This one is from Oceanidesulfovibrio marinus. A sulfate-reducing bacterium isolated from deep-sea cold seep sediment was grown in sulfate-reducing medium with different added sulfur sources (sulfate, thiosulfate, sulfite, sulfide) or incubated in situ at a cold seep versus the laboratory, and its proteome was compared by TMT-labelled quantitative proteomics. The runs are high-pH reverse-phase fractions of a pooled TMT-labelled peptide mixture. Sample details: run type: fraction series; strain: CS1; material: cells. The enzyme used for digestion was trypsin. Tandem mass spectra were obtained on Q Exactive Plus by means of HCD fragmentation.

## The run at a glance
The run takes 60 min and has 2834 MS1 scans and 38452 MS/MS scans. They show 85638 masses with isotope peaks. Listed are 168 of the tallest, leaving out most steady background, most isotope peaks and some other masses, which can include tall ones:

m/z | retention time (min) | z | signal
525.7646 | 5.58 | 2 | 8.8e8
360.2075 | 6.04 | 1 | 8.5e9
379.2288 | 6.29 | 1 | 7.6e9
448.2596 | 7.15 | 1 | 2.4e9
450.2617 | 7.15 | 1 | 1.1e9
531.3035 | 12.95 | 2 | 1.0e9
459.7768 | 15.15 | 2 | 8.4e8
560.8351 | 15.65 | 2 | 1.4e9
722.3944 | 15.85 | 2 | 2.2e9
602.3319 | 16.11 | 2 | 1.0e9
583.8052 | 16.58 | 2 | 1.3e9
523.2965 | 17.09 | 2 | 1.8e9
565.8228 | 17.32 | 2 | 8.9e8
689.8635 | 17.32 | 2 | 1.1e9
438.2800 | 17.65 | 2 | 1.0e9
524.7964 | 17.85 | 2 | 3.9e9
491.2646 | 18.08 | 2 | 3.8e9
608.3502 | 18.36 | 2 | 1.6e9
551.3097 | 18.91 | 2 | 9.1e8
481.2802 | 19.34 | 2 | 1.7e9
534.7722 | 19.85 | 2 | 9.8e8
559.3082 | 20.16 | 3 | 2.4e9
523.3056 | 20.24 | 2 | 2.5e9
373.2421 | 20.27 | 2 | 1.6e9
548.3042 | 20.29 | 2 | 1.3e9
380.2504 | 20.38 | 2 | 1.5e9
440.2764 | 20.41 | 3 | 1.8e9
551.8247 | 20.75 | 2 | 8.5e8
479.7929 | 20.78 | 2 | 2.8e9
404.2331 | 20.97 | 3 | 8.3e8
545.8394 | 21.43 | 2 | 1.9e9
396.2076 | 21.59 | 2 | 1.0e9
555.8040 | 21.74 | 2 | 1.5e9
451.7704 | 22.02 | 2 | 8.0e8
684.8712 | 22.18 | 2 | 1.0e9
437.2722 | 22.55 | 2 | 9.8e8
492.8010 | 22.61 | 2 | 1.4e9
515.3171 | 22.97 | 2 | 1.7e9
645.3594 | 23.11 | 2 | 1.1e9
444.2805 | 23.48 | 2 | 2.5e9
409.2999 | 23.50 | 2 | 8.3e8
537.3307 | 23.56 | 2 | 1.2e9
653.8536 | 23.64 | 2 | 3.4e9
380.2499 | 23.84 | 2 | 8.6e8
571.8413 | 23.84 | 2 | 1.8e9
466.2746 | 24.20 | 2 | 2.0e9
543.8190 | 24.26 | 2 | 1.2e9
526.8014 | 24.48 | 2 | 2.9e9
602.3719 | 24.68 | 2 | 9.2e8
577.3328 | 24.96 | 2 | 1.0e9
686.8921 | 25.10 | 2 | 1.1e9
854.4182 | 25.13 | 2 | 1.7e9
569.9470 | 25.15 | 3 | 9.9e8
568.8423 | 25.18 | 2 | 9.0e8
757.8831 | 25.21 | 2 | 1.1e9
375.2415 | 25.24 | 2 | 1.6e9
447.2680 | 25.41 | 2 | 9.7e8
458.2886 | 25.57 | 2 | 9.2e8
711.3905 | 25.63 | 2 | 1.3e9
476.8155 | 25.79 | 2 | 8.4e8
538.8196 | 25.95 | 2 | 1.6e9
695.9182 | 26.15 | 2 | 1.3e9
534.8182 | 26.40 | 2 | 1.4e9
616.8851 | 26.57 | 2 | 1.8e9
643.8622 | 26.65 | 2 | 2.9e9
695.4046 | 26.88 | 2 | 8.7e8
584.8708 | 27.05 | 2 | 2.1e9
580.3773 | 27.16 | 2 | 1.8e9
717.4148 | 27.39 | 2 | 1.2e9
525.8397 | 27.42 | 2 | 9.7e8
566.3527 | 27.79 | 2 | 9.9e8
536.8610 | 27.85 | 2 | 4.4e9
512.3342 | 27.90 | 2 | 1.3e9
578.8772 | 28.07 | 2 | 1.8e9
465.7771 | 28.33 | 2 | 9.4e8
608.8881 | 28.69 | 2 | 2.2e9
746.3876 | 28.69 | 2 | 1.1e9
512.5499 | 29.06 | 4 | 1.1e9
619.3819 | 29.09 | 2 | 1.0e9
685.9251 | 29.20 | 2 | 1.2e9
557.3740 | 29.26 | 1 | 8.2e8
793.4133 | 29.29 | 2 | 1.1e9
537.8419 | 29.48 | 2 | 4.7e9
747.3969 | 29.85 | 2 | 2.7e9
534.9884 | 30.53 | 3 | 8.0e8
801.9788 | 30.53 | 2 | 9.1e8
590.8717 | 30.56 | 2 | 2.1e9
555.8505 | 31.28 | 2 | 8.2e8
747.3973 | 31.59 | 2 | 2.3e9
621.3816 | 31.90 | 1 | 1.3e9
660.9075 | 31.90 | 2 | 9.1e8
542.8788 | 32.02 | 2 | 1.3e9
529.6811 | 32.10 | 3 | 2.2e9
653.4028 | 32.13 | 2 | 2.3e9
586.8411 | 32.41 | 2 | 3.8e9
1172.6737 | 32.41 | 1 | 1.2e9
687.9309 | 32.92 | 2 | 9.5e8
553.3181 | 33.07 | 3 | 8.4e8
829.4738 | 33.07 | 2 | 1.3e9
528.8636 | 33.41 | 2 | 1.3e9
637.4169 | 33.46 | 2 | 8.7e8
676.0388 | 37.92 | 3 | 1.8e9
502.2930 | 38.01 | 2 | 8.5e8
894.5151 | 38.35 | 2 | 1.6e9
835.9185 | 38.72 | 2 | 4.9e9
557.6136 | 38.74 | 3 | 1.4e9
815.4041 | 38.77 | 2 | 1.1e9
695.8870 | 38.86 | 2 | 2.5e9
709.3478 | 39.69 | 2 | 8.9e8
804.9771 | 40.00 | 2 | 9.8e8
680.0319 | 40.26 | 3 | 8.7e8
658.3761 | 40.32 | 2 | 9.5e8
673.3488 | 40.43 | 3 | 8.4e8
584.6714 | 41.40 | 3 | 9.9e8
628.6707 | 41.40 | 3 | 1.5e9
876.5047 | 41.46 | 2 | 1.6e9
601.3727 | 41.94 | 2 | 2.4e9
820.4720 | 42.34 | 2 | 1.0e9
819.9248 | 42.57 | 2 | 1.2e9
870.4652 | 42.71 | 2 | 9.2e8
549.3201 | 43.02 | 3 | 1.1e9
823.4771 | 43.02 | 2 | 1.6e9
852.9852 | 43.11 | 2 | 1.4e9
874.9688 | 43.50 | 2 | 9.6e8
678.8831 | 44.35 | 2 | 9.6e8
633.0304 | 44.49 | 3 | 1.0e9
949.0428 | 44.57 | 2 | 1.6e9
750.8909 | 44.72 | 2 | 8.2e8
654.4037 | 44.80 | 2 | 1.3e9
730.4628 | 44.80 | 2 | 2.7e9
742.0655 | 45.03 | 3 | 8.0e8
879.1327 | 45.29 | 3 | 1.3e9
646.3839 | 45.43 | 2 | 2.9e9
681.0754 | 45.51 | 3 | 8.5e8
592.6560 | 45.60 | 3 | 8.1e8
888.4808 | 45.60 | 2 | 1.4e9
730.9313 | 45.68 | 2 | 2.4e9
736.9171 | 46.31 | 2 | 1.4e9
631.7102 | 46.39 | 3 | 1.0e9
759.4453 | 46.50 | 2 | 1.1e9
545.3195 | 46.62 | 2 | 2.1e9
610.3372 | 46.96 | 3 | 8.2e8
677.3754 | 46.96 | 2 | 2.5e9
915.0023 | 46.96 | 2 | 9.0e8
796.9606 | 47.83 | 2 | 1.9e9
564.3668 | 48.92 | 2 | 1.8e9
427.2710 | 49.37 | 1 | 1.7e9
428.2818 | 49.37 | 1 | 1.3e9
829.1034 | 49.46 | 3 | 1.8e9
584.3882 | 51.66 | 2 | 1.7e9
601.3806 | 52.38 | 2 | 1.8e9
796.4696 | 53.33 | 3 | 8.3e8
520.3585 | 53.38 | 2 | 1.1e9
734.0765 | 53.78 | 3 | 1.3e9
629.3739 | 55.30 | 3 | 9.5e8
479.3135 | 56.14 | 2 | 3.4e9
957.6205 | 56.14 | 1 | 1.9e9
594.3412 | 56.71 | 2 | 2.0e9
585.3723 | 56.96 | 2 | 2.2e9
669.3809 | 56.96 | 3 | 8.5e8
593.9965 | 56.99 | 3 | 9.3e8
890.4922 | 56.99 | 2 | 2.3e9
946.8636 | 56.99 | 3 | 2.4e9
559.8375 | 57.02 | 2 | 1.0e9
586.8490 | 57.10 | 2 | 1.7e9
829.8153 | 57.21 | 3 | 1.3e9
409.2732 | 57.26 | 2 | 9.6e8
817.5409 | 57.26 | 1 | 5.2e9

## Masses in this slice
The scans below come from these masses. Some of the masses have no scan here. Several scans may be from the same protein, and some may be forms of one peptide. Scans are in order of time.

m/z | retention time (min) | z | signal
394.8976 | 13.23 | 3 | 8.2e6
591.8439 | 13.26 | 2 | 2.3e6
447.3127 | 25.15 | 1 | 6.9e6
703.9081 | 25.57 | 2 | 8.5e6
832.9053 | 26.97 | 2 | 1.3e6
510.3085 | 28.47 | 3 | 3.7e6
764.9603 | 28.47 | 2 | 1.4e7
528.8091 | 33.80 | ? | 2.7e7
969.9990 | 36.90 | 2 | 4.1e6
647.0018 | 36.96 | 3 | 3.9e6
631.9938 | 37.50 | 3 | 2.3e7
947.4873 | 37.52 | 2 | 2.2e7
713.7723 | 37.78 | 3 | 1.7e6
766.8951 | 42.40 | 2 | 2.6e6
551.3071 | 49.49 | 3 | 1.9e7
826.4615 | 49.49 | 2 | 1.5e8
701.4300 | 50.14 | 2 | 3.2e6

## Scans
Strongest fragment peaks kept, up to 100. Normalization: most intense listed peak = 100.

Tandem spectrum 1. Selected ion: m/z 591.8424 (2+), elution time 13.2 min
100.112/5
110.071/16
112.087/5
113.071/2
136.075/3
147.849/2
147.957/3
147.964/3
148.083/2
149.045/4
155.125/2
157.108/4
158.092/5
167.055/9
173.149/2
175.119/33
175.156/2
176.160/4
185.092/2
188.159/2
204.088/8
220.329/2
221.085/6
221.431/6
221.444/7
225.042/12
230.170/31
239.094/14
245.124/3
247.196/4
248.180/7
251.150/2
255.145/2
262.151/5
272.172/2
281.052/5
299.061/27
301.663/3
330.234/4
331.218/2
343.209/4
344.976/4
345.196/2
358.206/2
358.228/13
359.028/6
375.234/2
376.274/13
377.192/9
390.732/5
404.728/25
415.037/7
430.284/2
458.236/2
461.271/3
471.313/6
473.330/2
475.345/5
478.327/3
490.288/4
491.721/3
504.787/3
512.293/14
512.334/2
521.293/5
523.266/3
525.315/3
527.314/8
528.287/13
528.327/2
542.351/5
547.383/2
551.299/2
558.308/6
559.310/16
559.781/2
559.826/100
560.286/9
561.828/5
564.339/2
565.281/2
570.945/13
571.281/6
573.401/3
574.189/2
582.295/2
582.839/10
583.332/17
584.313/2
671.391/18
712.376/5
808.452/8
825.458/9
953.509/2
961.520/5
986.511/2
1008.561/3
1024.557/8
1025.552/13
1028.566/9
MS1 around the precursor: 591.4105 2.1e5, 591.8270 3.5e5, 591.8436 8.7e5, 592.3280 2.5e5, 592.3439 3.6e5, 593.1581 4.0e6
Peptide matches: {"[+229.1629]-QLAEHISR": 0.99}
Marked peaks:
m/z 110.071: H immonium
m/z 112.087: R-NH3 immonium
m/z 157.108: y1-H2O
m/z 158.092: y1-NH3
m/z 175.119: y1
m/z 230.170: cleaved tag
m/z 245.124: y2-NH3
m/z 262.151: y2
m/z 330.234: a1
m/z 358.206: y3-NH3
m/z 358.228: b1
m/z 375.234: y3
m/z 404.728: b5++
m/z 461.271: b6++
m/z 471.313: b2
m/z 504.787: b7++
m/z 512.293: y4
m/z 542.351: b3
m/z 582.839: precursor-H2O++
m/z 583.332: precursor-NH3++
m/z 671.391: b4
m/z 712.376: y6
m/z 808.452: b5
m/z 825.458: y7
m/z 1008.561: b7

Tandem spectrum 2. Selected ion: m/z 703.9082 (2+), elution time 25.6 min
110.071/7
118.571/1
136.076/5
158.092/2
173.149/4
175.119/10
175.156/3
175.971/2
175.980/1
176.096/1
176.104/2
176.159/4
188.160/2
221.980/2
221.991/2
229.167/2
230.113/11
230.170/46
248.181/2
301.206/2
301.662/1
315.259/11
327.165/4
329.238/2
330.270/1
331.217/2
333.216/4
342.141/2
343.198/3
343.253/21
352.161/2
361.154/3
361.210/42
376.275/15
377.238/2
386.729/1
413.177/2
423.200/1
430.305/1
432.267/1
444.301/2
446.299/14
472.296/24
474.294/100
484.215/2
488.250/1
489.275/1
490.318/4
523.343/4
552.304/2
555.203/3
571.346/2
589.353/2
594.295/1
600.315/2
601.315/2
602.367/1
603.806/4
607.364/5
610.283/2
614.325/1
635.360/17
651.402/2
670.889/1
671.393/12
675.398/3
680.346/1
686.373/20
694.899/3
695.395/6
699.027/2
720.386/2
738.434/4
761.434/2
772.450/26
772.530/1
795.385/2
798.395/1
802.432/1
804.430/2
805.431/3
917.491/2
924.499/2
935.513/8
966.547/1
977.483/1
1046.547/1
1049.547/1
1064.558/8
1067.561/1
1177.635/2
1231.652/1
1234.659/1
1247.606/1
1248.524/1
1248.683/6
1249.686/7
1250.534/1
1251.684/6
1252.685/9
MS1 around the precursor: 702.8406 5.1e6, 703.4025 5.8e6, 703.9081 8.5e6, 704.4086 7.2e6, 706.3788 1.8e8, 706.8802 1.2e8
Peptide matches: {"[+229.1629]-IEYPGQNK[+229.1629]": 0.99}
Marked peaks:
m/z 136.076: Y immonium
m/z 230.170: cleaved tag
m/z 315.259: a1
m/z 343.253: b1
m/z 376.275: y1
m/z 386.729: y5++
m/z 444.301: a2
m/z 472.296: b2
m/z 490.318: y2
m/z 607.364: a3
m/z 635.360: b3
m/z 675.398: y4
m/z 694.899: precursor-H2O++
m/z 695.395: precursor-NH3++
m/z 772.450: y5
m/z 917.491: b6
m/z 935.513: y6
m/z 1046.547: y7-H2O
m/z 1064.558: y7

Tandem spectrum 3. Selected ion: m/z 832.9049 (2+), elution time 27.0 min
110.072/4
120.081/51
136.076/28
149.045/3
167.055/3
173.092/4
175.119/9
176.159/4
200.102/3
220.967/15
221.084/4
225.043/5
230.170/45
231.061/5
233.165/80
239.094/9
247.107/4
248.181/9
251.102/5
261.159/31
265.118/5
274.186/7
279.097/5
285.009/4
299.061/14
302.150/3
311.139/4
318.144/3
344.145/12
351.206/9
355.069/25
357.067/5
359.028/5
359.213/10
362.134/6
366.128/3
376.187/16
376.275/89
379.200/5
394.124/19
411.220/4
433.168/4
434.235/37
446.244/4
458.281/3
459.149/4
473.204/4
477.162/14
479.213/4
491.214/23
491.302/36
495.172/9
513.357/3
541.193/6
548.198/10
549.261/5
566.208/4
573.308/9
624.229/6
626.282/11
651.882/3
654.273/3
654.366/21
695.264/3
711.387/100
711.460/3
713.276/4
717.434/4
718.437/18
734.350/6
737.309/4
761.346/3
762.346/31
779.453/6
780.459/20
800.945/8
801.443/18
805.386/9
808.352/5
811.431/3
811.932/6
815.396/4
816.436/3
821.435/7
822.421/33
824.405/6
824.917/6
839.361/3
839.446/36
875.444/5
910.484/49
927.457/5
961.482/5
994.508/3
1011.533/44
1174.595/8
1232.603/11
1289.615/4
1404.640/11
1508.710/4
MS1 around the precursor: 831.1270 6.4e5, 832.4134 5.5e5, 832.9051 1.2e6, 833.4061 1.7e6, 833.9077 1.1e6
Peptide matches: {"FIDDYTAQGYDK[+229.1629]": 0.99}
Marked peaks:
m/z 120.081: F immonium
m/z 136.076: Y immonium
m/z 173.092: int TA
m/z 200.102: int AQ
m/z 230.170: cleaved tag
m/z 231.061: int DD
m/z 233.165: a2
m/z 247.107: int YT-H2O
m/z 251.102: int DY-CO
m/z 261.159: b2
m/z 265.118: int YT
m/z 279.097: int DY
m/z 344.145: int IDD
m/z 376.187: b3
m/z 376.275: y1
m/z 394.124: int DDY
m/z 473.204: b4-H2O
m/z 491.214: b4
m/z 491.302: y2
m/z 495.172: int DDYT
m/z 626.282: a5
m/z 654.273: b5
m/z 654.366: y3
m/z 711.387: y4
m/z 737.309: b6-H2O
m/z 808.352: b7-H2O
m/z 821.435: y5-H2O
m/z 822.421: y5-NH3
m/z 839.446: y5
m/z 910.484: y6
m/z 994.508: y7-NH3
m/z 1011.533: y7
m/z 1174.595: y8
m/z 1289.615: y9
m/z 1404.640: y10

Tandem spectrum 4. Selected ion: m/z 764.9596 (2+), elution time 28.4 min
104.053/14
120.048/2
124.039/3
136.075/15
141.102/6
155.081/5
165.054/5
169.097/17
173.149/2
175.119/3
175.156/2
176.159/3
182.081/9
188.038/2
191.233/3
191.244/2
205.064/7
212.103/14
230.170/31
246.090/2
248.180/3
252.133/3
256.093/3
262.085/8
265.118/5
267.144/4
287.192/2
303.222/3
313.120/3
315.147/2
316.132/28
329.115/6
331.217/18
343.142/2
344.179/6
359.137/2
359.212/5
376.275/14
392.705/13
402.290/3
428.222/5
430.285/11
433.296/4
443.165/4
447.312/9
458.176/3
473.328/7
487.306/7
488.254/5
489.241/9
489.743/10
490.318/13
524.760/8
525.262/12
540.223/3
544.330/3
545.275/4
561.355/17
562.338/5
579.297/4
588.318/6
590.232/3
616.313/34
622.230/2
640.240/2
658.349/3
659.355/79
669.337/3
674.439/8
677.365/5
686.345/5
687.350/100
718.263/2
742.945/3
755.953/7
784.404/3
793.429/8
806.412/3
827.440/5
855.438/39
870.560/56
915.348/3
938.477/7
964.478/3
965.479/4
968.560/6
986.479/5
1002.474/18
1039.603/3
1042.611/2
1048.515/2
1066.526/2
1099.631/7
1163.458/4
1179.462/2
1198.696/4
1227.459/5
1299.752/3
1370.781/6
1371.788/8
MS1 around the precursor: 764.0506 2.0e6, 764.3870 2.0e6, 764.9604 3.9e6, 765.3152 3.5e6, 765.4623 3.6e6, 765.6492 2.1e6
Peptide matches: {"[+229.1629]-TVGGDPVIAGGK[+229.1629]": 0.99}
Marked peaks:
m/z 230.170: cleaved tag
m/z 303.222: a1
m/z 331.217: b1
m/z 376.275: y1
m/z 402.290: a2
m/z 430.285: b2
m/z 433.296: y2
m/z 487.306: b3
m/z 490.318: y3
m/z 544.330: b4
m/z 561.355: y4
m/z 659.355: b5
m/z 674.439: y5
m/z 755.953: precursor-H2O++
m/z 870.560: y7
m/z 968.560: b8
m/z 1039.603: b9
m/z 1042.611: y9
m/z 1099.631: y10
m/z 1198.696: y11

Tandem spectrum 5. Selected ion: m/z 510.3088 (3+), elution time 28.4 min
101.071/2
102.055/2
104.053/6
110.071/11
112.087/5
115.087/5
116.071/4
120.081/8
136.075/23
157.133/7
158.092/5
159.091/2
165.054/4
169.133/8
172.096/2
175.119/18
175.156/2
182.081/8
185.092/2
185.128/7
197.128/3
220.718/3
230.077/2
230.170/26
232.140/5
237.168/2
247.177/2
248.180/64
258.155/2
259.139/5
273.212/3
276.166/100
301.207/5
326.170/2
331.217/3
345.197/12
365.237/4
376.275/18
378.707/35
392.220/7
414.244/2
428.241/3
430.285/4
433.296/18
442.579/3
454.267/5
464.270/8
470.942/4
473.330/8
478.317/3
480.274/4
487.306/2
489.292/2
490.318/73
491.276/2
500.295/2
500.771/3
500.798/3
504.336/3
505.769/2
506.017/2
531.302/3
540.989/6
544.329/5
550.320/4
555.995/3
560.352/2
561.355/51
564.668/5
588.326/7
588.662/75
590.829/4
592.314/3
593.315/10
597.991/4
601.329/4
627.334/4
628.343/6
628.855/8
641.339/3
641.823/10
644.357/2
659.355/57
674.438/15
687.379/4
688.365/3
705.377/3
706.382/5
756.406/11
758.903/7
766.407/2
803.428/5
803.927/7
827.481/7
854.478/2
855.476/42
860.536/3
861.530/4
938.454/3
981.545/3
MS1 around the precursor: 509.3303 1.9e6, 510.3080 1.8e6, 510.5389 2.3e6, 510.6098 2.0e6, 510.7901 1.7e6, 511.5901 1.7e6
The same neutral mass as scan 4, in a different charge state and at about the same time. The peaks in common include that scan's b3, b4, b5, y1, y2, y3, y4 and y5.
Peptide matches: {"[+229.1629]-TVGGDPVIAGGK[+229.1629]": 0.99}
Marked peaks:
m/z 230.077: int GGD
m/z 230.170: cleaved tag
m/z 331.217: b1
m/z 376.275: y1
m/z 430.285: b2
m/z 433.296: y2
m/z 487.306: b3
m/z 490.318: y3
m/z 544.329: b4
m/z 550.320: y10++
m/z 561.355: y4
m/z 641.339: b5-H2O
m/z 659.355: b5
m/z 674.438: y5
m/z 756.406: b6
m/z 827.481: a7
m/z 855.476: b7

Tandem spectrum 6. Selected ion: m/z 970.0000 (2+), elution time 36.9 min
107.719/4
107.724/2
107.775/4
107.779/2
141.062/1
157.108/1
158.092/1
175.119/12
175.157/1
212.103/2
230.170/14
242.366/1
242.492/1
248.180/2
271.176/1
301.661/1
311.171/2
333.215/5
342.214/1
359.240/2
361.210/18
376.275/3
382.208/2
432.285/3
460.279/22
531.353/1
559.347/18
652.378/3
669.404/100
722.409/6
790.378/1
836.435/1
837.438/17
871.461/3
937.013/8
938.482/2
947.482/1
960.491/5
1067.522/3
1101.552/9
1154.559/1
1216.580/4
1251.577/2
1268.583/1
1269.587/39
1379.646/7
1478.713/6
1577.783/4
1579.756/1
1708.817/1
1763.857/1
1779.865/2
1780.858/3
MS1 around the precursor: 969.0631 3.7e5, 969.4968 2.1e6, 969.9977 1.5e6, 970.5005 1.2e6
Peptide matches: {"[+229.1629]-MVVYDTESDPNVALR picked at isotope +1": 0.99}
Marked peaks:
m/z 157.108: y1-H2O
m/z 158.092: y1-NH3
m/z 175.119: y1
m/z 212.103: int PN
m/z 230.170: cleaved tag
m/z 271.176: y2-NH3
m/z 311.171: int PNV
m/z 333.215: a1
m/z 342.214: y3-NH3
m/z 359.240: y3
m/z 361.210: b1
m/z 382.208: int PNVA
m/z 432.285: a2
m/z 460.279: b2
m/z 531.353: a3
m/z 559.347: b3
m/z 652.378: y6-NH3
m/z 669.404: y6
m/z 722.409: b4
m/z 837.438: b5
m/z 871.461: y8
m/z 938.482: b6
m/z 960.491: precursor-H2O++
m/z 1067.522: b7
m/z 1101.552: y10
m/z 1154.559: b8
m/z 1216.580: y11
m/z 1251.577: b9-H2O
m/z 1269.587: b9
m/z 1379.646: y12
m/z 1478.713: y13
m/z 1577.783: y14
m/z 1579.756: b12
m/z 1763.857: b14

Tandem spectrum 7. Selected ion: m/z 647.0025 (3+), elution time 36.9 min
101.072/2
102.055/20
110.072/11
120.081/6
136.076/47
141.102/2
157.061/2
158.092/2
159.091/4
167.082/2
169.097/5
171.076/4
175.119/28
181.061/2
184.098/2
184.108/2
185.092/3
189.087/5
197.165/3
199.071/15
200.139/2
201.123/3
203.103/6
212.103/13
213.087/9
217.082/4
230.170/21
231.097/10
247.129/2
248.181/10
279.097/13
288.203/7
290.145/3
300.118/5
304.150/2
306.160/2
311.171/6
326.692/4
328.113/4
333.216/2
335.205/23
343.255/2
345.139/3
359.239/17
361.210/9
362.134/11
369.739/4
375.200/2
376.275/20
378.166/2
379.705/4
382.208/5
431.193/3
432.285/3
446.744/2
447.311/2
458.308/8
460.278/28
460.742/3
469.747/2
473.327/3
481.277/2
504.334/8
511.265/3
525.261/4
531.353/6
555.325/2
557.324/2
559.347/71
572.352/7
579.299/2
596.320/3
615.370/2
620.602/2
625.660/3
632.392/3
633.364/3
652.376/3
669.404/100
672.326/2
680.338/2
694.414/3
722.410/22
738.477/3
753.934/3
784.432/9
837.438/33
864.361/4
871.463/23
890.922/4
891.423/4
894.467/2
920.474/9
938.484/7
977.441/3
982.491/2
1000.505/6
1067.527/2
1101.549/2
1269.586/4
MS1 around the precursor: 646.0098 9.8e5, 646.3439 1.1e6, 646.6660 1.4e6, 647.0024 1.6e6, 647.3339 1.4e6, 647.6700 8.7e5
Peptide matches: {"[+229.1629]-MVVYDTESDPNVALR picked at isotope +1": 0.99}
Marked peaks:
m/z 102.055: E immonium
m/z 136.076: Y immonium
m/z 158.092: y1-NH3
m/z 175.119: y1
m/z 184.108: int PN-CO
m/z 185.092: int DP-CO
m/z 189.087: int DT-CO
m/z 199.071: int DT-H2O
m/z 203.103: int TE-CO
m/z 212.103: int PN
m/z 213.087: int DP
m/z 217.082: int DT
m/z 230.170: cleaved tag
m/z 231.097: int TE
m/z 279.097: int YD
m/z 288.203: y2
m/z 300.118: int SDP
m/z 311.171: int PNV
m/z 326.692: y6-NH3++
m/z 333.216: a1
m/z 335.205: y6++
m/z 359.239: y3
m/z 361.210: b1
m/z 378.166: int VYD
m/z 382.208: int PNVA
m/z 432.285: a2
m/z 458.308: y4
m/z 460.278: b2
m/z 531.353: a3
m/z 555.325: y5-NH3
m/z 559.347: b3
m/z 572.352: y5
m/z 652.376: y6-NH3
m/z 669.404: y6
m/z 694.414: a4
m/z 722.410: b4
m/z 784.432: y7
m/z 837.438: b5
m/z 871.463: y8
m/z 920.474: b6-H2O
m/z 938.484: b6
m/z 982.491: y9-H2O
m/z 1000.505: y9
m/z 1067.527: b7
m/z 1101.549: y10
m/z 1269.586: b9

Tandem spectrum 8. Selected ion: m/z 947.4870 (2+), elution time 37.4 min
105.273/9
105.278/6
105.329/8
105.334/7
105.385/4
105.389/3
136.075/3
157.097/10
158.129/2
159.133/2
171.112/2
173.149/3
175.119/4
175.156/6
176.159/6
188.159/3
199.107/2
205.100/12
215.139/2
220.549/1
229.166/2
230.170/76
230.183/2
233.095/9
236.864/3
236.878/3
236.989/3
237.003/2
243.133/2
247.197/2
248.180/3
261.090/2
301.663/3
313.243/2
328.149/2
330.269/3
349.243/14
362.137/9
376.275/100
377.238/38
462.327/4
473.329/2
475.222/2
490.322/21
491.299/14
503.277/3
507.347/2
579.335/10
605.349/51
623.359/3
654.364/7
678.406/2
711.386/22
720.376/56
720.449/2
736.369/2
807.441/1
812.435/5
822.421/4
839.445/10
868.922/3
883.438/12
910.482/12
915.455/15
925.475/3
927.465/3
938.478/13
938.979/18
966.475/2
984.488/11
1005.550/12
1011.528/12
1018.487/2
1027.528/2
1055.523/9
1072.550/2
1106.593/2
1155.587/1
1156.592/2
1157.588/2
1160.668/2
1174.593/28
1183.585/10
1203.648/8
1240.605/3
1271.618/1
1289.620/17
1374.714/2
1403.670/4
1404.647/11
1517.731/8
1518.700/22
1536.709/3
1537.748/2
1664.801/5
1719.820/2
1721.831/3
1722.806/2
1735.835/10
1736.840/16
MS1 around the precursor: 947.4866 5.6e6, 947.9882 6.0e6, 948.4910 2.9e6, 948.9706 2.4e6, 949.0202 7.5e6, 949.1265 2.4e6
Against scan 3, this peptide measures about 229.16 Da heavier. Recurring here: that scan's y3, y4, y5, y6, y7, y8, y9 and y10. Moved by the same mass: that scan's b2 to 490.322, b3 to 605.349, b4 to 720.376, b5 to 883.438.
Peptide matches: {"[+229.1629]-FIDDYTAQGYDK[+229.1629]": 0.99}
Marked peaks:
m/z 136.075: Y immonium
m/z 230.170: cleaved tag
m/z 349.243: a1
m/z 376.275: y1
m/z 377.238: b1
m/z 462.327: a2
m/z 490.322: b2
m/z 491.299: y2
m/z 605.349: b3
m/z 654.364: y3
m/z 711.386: y4
m/z 720.376: b4
m/z 822.421: y5-NH3
m/z 839.445: y5
m/z 883.438: b5
m/z 910.482: y6
m/z 938.478: precursor-H2O++
m/z 938.979: precursor-NH3++
m/z 966.475: b6-H2O
m/z 984.488: b6
m/z 1011.528: y7
m/z 1027.528: a7
m/z 1055.523: b7
m/z 1155.587: a8
m/z 1156.592: y8-H2O
m/z 1157.588: y8-H2O M+1
m/z 1174.593: y8
m/z 1183.585: b8
m/z 1240.605: b9
m/z 1271.618: y9-H2O
m/z 1289.620: y9
m/z 1403.670: b10
m/z 1404.647: y10
m/z 1517.731: y11
m/z 1518.700: b11

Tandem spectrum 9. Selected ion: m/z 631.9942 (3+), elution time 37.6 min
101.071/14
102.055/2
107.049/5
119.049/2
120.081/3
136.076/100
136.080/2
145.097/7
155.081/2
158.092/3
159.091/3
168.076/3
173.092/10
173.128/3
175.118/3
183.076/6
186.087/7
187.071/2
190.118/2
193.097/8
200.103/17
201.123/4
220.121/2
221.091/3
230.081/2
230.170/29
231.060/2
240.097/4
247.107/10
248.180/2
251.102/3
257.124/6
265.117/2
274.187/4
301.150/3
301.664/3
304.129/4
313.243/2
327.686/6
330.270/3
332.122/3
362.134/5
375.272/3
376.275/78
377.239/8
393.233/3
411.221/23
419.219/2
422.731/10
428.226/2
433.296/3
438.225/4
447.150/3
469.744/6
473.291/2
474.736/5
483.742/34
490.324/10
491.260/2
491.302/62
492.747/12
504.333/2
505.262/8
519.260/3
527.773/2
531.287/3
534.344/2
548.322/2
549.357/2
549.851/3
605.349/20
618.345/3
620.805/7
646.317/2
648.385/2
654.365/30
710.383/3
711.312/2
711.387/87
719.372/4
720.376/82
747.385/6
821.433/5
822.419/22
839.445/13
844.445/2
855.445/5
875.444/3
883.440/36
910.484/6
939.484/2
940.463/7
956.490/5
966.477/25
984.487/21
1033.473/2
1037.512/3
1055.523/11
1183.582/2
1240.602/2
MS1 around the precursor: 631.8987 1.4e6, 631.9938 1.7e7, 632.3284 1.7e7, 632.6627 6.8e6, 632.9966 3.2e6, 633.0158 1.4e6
Same neutral mass as scan 8, at another charge and at about the same time. Recurring here: that scan's b8, b9, y1, y2, y3, y4, y5 and y6.
Peptide matches: {"[+229.1629]-FIDDYTAQGYDK[+229.1629]": 0.99}
Marked peaks:
m/z 101.071: Q immonium
m/z 120.081: F immonium
m/z 136.076: Y immonium
m/z 145.097: int TA-CO
m/z 155.081: int TA-H2O
m/z 158.092: int QG-CO
m/z 173.092: int TA
m/z 186.087: int QG
m/z 193.097: int GY-CO
m/z 200.103: int AQ
m/z 221.091: int GY
m/z 230.170: cleaved tag
m/z 231.060: int DD
m/z 247.107: int YT-H2O
m/z 257.124: int AQG
m/z 265.117: int YT
m/z 301.150: int TAQ
m/z 327.686: y3++
m/z 376.275: y1
m/z 377.239: b1
m/z 411.221: y5-H2O++
m/z 473.291: y2-H2O
m/z 490.324: b2
m/z 491.302: y2
m/z 605.349: b3
m/z 654.365: y3
m/z 711.387: y4
m/z 720.376: b4
m/z 821.433: y5-H2O
m/z 822.419: y5-NH3
m/z 839.445: y5
m/z 855.445: a5
m/z 883.440: b5
m/z 910.484: y6
m/z 956.490: a6
m/z 966.477: b6-H2O
m/z 984.487: b6
m/z 1037.512: b7-H2O
m/z 1055.523: b7
m/z 1183.582: b8
m/z 1240.602: b9

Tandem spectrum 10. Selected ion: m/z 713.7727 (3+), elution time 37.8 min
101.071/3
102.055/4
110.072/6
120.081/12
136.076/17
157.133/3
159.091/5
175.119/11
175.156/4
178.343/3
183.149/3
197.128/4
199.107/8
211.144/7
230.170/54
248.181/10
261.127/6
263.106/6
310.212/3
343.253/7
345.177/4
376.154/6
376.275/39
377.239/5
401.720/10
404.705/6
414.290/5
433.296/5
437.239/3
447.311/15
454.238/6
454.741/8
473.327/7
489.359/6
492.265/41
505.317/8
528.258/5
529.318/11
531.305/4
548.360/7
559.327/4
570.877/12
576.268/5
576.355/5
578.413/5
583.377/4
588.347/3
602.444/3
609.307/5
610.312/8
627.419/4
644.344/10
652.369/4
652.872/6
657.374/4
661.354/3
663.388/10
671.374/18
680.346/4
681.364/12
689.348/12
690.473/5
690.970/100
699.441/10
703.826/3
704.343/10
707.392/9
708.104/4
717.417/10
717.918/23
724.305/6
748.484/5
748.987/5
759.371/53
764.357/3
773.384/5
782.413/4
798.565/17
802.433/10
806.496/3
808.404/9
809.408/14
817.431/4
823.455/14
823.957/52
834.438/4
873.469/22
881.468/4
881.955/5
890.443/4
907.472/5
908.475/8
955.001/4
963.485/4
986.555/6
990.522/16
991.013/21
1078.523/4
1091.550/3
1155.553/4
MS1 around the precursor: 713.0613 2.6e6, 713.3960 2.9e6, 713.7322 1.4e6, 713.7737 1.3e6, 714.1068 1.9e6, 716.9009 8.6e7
Peptide matches: {"[+229.1629]-LADDDPQK[+229.1629]PVILK[+229.1629]": 0.99}
Marked peaks:
m/z 101.071: Q immonium
m/z 230.170: cleaved tag
m/z 310.212: int PVI
m/z 343.253: b1
m/z 376.275: y1
m/z 414.290: b2
m/z 489.359: y2
m/z 529.318: b3
m/z 578.413: y6++
m/z 583.377: int PQK[+229.1629]
m/z 602.444: y3
m/z 644.344: b4
m/z 671.374: b8++
m/z 690.970: y8++
m/z 748.484: y9++
m/z 748.987: y9++ M+1
m/z 759.371: b5
m/z 798.565: y5

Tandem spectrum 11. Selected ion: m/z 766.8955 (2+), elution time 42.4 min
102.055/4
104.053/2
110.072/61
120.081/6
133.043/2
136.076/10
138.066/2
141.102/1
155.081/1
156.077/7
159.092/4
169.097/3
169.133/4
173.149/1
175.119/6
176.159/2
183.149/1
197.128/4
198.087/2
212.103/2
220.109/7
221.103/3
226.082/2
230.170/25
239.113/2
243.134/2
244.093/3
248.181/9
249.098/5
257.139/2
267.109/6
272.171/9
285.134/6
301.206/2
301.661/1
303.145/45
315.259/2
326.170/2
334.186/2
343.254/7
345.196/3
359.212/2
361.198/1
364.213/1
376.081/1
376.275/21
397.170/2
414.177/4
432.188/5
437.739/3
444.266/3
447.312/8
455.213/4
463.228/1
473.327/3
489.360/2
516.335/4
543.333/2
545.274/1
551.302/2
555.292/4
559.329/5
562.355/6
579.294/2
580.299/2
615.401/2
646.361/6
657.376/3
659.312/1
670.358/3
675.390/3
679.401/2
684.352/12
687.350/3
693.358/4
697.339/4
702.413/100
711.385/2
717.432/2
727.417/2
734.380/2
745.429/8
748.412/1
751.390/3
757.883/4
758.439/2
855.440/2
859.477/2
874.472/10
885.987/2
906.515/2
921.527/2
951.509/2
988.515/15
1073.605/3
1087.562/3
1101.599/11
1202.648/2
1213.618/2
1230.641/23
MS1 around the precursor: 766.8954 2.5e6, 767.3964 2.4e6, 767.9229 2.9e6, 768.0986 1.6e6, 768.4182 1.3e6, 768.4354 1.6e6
Peptide matches: {"[+229.1629]-LSESVENLEHF": 0.99}
Marked peaks:
m/z 102.055: E immonium
m/z 110.072: H immonium
m/z 120.081: F immonium
m/z 230.170: cleaved tag
m/z 285.134: y2-H2O
m/z 303.145: y2
m/z 315.259: a1
m/z 343.254: b1
m/z 414.177: y3-H2O
m/z 432.188: y3
m/z 545.274: y4
m/z 559.329: b3
m/z 646.361: b4
m/z 659.312: y5
m/z 684.352: b10++
m/z 717.432: a5
m/z 727.417: b5-H2O
m/z 745.429: b5
m/z 757.883: precursor-H2O++
m/z 874.472: b6
m/z 988.515: b7
m/z 1073.605: a8
m/z 1101.599: b8
m/z 1202.648: a9
m/z 1213.618: b9-NH3
m/z 1230.641: b9

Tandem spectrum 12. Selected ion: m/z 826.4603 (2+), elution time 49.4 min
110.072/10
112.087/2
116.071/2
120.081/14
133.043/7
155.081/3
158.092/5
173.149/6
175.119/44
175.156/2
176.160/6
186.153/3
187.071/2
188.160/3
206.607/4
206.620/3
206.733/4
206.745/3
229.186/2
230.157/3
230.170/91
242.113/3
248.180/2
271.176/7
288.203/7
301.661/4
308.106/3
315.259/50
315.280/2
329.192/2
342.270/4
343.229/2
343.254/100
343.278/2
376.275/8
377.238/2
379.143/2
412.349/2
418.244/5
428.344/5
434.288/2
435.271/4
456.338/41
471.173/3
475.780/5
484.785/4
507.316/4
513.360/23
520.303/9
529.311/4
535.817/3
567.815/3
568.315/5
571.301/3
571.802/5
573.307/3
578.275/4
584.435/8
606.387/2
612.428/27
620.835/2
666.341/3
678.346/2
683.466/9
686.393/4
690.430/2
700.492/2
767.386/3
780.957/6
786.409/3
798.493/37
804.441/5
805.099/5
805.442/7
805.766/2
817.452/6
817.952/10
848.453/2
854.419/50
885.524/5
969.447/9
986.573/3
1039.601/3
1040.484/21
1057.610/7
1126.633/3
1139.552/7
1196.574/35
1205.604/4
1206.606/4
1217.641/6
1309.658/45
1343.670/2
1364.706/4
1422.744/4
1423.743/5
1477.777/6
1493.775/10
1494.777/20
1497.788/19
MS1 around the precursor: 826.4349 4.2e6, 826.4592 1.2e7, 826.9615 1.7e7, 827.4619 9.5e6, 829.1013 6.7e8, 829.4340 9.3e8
Peptide matches: {"[+229.1629]-ILGVADSTAC[+57.0215]FLR": 0.99}
Marked peaks:
m/z 112.087: R-NH3 immonium
m/z 120.081: F immonium
m/z 133.043: C(cam) immonium
m/z 158.092: y1-NH3
m/z 175.119: y1
m/z 187.071: int AD
m/z 230.170: cleaved tag
m/z 271.176: y2-NH3
m/z 288.203: y2
m/z 308.106: int C[+57.0215]F
m/z 315.259: a1
m/z 343.254: b1
m/z 379.143: int AC[+57.0215]F
m/z 418.244: y3-NH3
m/z 428.344: a2
m/z 435.271: y3
m/z 456.338: b2
m/z 513.360: b3
m/z 578.275: y4-NH3
m/z 584.435: a4
m/z 612.428: b4
m/z 666.341: y5
m/z 683.466: b5
m/z 767.386: y6
m/z 798.493: b6
m/z 817.452: precursor-H2O++
m/z 817.952: precursor-H2O++ M+1
m/z 854.419: y7
m/z 885.524: b7
m/z 969.447: y8
m/z 986.573: b8
m/z 1039.601: b9-H2O
m/z 1040.484: y9
m/z 1057.610: b9
m/z 1139.552: y10
m/z 1196.574: y11
m/z 1217.641: b10
m/z 1309.658: y12
m/z 1364.706: b11
Probable co-eluting peptide: [+229.1629]-FWDVALEDHPGVQM[+15.9949]VMK[+229.1629], charge 3, m/z 826.10; its peaks: y1 376.275, y2 507.316, y3 606.387, b3 678.346, b5 848.453, b8 1205.604

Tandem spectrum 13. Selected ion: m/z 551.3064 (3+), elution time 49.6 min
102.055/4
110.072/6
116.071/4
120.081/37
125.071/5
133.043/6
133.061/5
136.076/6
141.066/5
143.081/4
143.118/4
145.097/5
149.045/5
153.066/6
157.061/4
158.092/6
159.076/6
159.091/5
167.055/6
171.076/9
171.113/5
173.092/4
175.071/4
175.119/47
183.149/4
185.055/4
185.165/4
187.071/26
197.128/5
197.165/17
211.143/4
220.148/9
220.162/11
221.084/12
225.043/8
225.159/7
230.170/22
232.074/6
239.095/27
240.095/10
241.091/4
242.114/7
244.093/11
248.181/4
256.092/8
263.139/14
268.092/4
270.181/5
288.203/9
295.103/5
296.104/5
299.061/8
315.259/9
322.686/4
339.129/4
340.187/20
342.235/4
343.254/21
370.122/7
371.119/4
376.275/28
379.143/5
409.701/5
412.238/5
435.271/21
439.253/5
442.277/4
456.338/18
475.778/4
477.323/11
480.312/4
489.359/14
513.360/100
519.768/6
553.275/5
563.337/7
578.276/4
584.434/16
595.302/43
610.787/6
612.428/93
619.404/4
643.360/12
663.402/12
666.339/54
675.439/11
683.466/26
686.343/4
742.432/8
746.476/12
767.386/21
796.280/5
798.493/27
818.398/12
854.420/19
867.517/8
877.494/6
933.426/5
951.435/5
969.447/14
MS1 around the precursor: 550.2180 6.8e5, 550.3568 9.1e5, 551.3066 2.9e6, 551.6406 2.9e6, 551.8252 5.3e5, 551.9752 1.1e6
The same neutral mass as scan 12, at another charge and at about the same time. Recurring here: that scan's b6, y1, y2, y3, y5, y6, y7 and y8.
Peptide matches: {"[+229.1629]-ILGVADSTAC[+57.0215]FLR": 0.99}
Marked peaks:
m/z 120.081: F immonium
m/z 133.043: C(cam) immonium
m/z 143.118: int LG-CO
m/z 145.097: int TA-CO
m/z 158.092: y1-NH3
m/z 159.076: int AD-CO
m/z 171.113: int LG
m/z 173.092: int TA
m/z 175.119: y1
m/z 187.071: int AD
m/z 230.170: cleaved tag
m/z 232.074: int AC[+57.0215]
m/z 270.181: int LGV
m/z 288.203: y2
m/z 315.259: a1
m/z 343.254: b1
m/z 379.143: int AC[+57.0215]F
m/z 435.271: y3
m/z 456.338: b2
m/z 513.360: b3
m/z 578.276: y4-NH3
m/z 584.434: a4
m/z 595.302: y4
m/z 612.428: b4
m/z 666.339: y5
m/z 683.466: b5
m/z 767.386: y6
m/z 798.493: b6
m/z 854.420: y7
m/z 867.517: b7-H2O
m/z 951.435: y8-H2O
m/z 969.447: y8

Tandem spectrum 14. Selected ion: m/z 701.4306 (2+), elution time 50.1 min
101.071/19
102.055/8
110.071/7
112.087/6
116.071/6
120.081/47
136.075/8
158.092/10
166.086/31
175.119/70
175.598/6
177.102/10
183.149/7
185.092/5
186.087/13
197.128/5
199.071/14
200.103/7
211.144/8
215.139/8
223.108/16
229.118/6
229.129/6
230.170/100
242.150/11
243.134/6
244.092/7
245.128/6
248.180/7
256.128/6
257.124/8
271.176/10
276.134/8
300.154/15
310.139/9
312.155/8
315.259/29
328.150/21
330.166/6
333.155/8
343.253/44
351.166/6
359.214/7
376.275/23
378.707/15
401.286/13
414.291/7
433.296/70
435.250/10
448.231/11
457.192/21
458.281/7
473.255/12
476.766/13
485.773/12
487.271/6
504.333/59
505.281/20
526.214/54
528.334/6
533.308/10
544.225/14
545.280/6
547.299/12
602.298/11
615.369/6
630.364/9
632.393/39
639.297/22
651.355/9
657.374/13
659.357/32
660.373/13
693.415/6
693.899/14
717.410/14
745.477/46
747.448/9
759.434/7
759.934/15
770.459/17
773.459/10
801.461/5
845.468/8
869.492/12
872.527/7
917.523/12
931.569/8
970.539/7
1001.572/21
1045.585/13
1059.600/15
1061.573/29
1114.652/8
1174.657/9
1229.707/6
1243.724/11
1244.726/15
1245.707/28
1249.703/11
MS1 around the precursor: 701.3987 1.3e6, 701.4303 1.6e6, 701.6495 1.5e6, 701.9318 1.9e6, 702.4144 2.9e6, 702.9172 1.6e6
Peptide matches: {"[+229.1629]-LSTEIVEIIR": 0.99}
Marked peaks:
m/z 102.055: E immonium
m/z 112.087: R-NH3 immonium
m/z 158.092: y1-NH3
m/z 175.119: y1
m/z 230.170: cleaved tag
m/z 271.176: y2-NH3
m/z 315.259: a1
m/z 343.253: b1
m/z 401.286: y3
m/z 660.373: b4
m/z 773.459: b5
m/z 872.527: b6
m/z 1001.572: b7
m/z 1059.600: y9
m/z 1114.652: b8
Probable co-eluting peptide: [+229.1629]-IANEIFQLAR, charge 2, m/z 702.41; its peaks: b2 414.291, b3 528.334, b4 657.374, y6 747.448, b5 770.459, b6 917.523, b7 1045.585, y9 1061.573, b9 1229.707

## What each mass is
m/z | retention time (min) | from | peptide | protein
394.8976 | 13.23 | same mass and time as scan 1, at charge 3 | [+229.1629]-QLAEHISR | HTH gntR-type domain-containing protein (A0A6P1ZIK3)
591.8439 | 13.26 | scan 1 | [+229.1629]-QLAEHISR | HTH gntR-type domain-containing protein (A0A6P1ZIK3)
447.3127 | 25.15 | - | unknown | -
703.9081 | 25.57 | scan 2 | [+229.1629]-IEYPGQNK[+229.1629] | Cyclic nucleotide-binding protein (A0A6P1ZHI2)
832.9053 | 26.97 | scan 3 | FIDDYTAQGYDK[+229.1629] | ABC transporter substrate-binding protein (A0ABX6NKN9)
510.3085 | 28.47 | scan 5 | [+229.1629]-TVGGDPVIAGGK[+229.1629] | ABC transporter substrate-binding protein (A0ABX6NKN9)
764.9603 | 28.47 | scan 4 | [+229.1629]-TVGGDPVIAGGK[+229.1629] | ABC transporter substrate-binding protein (A0ABX6NKN9)
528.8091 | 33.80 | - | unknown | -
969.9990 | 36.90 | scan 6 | [+229.1629]-MVVYDTESDPNVALR picked at isotope +1 | ABC transporter substrate-binding protein (A0ABX6NKN9)
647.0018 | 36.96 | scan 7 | [+229.1629]-MVVYDTESDPNVALR picked at isotope +1 | ABC transporter substrate-binding protein (A0ABX6NKN9)
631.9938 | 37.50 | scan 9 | [+229.1629]-FIDDYTAQGYDK[+229.1629] | ABC transporter substrate-binding protein (A0ABX6NKN9)
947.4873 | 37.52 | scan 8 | [+229.1629]-FIDDYTAQGYDK[+229.1629] | ABC transporter substrate-binding protein (A0ABX6NKN9)
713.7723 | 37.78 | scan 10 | [+229.1629]-LADDDPQK[+229.1629]PVILK[+229.1629] | ABC transporter substrate-binding protein (A0ABX6NKN9)
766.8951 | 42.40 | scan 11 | [+229.1629]-LSESVENLEHF | HTH gntR-type domain-containing protein (A0A6P1ZIK3)
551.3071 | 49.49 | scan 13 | [+229.1629]-ILGVADSTAC[+57.0215]FLR | HTH gntR-type domain-containing protein (A0A6P1ZIK3)
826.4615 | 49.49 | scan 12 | [+229.1629]-ILGVADSTAC[+57.0215]FLR | HTH gntR-type domain-containing protein (A0A6P1ZIK3)
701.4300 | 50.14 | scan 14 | [+229.1629]-LSTEIVEIIR | Cyclic nucleotide-binding protein (A0A6P1ZHI2)

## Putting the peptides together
- Scans 1, 11, 12 and 13: 3 peptides of HTH gntR-type domain-containing protein (DQK91_07995, A0A6P1ZIK3). These scans cover residues 7-19, 109-119 and 201-208 of its 217 residues.
- Scans 2 and 14: 2 peptides of Cyclic nucleotide-binding protein (DQK91_15115, A0A6P1ZHI2). These scans cover residues 618-627 and 741-748 of its 785 residues.
- Scans 3, 4, 5, 6, 7, 8, 9 and 10: 4 peptides of ABC transporter substrate-binding protein (E8L03_15205, A0ABX6NKN9). These scans cover residues 71-85, 125-136 and 286-310 of its 389 residues.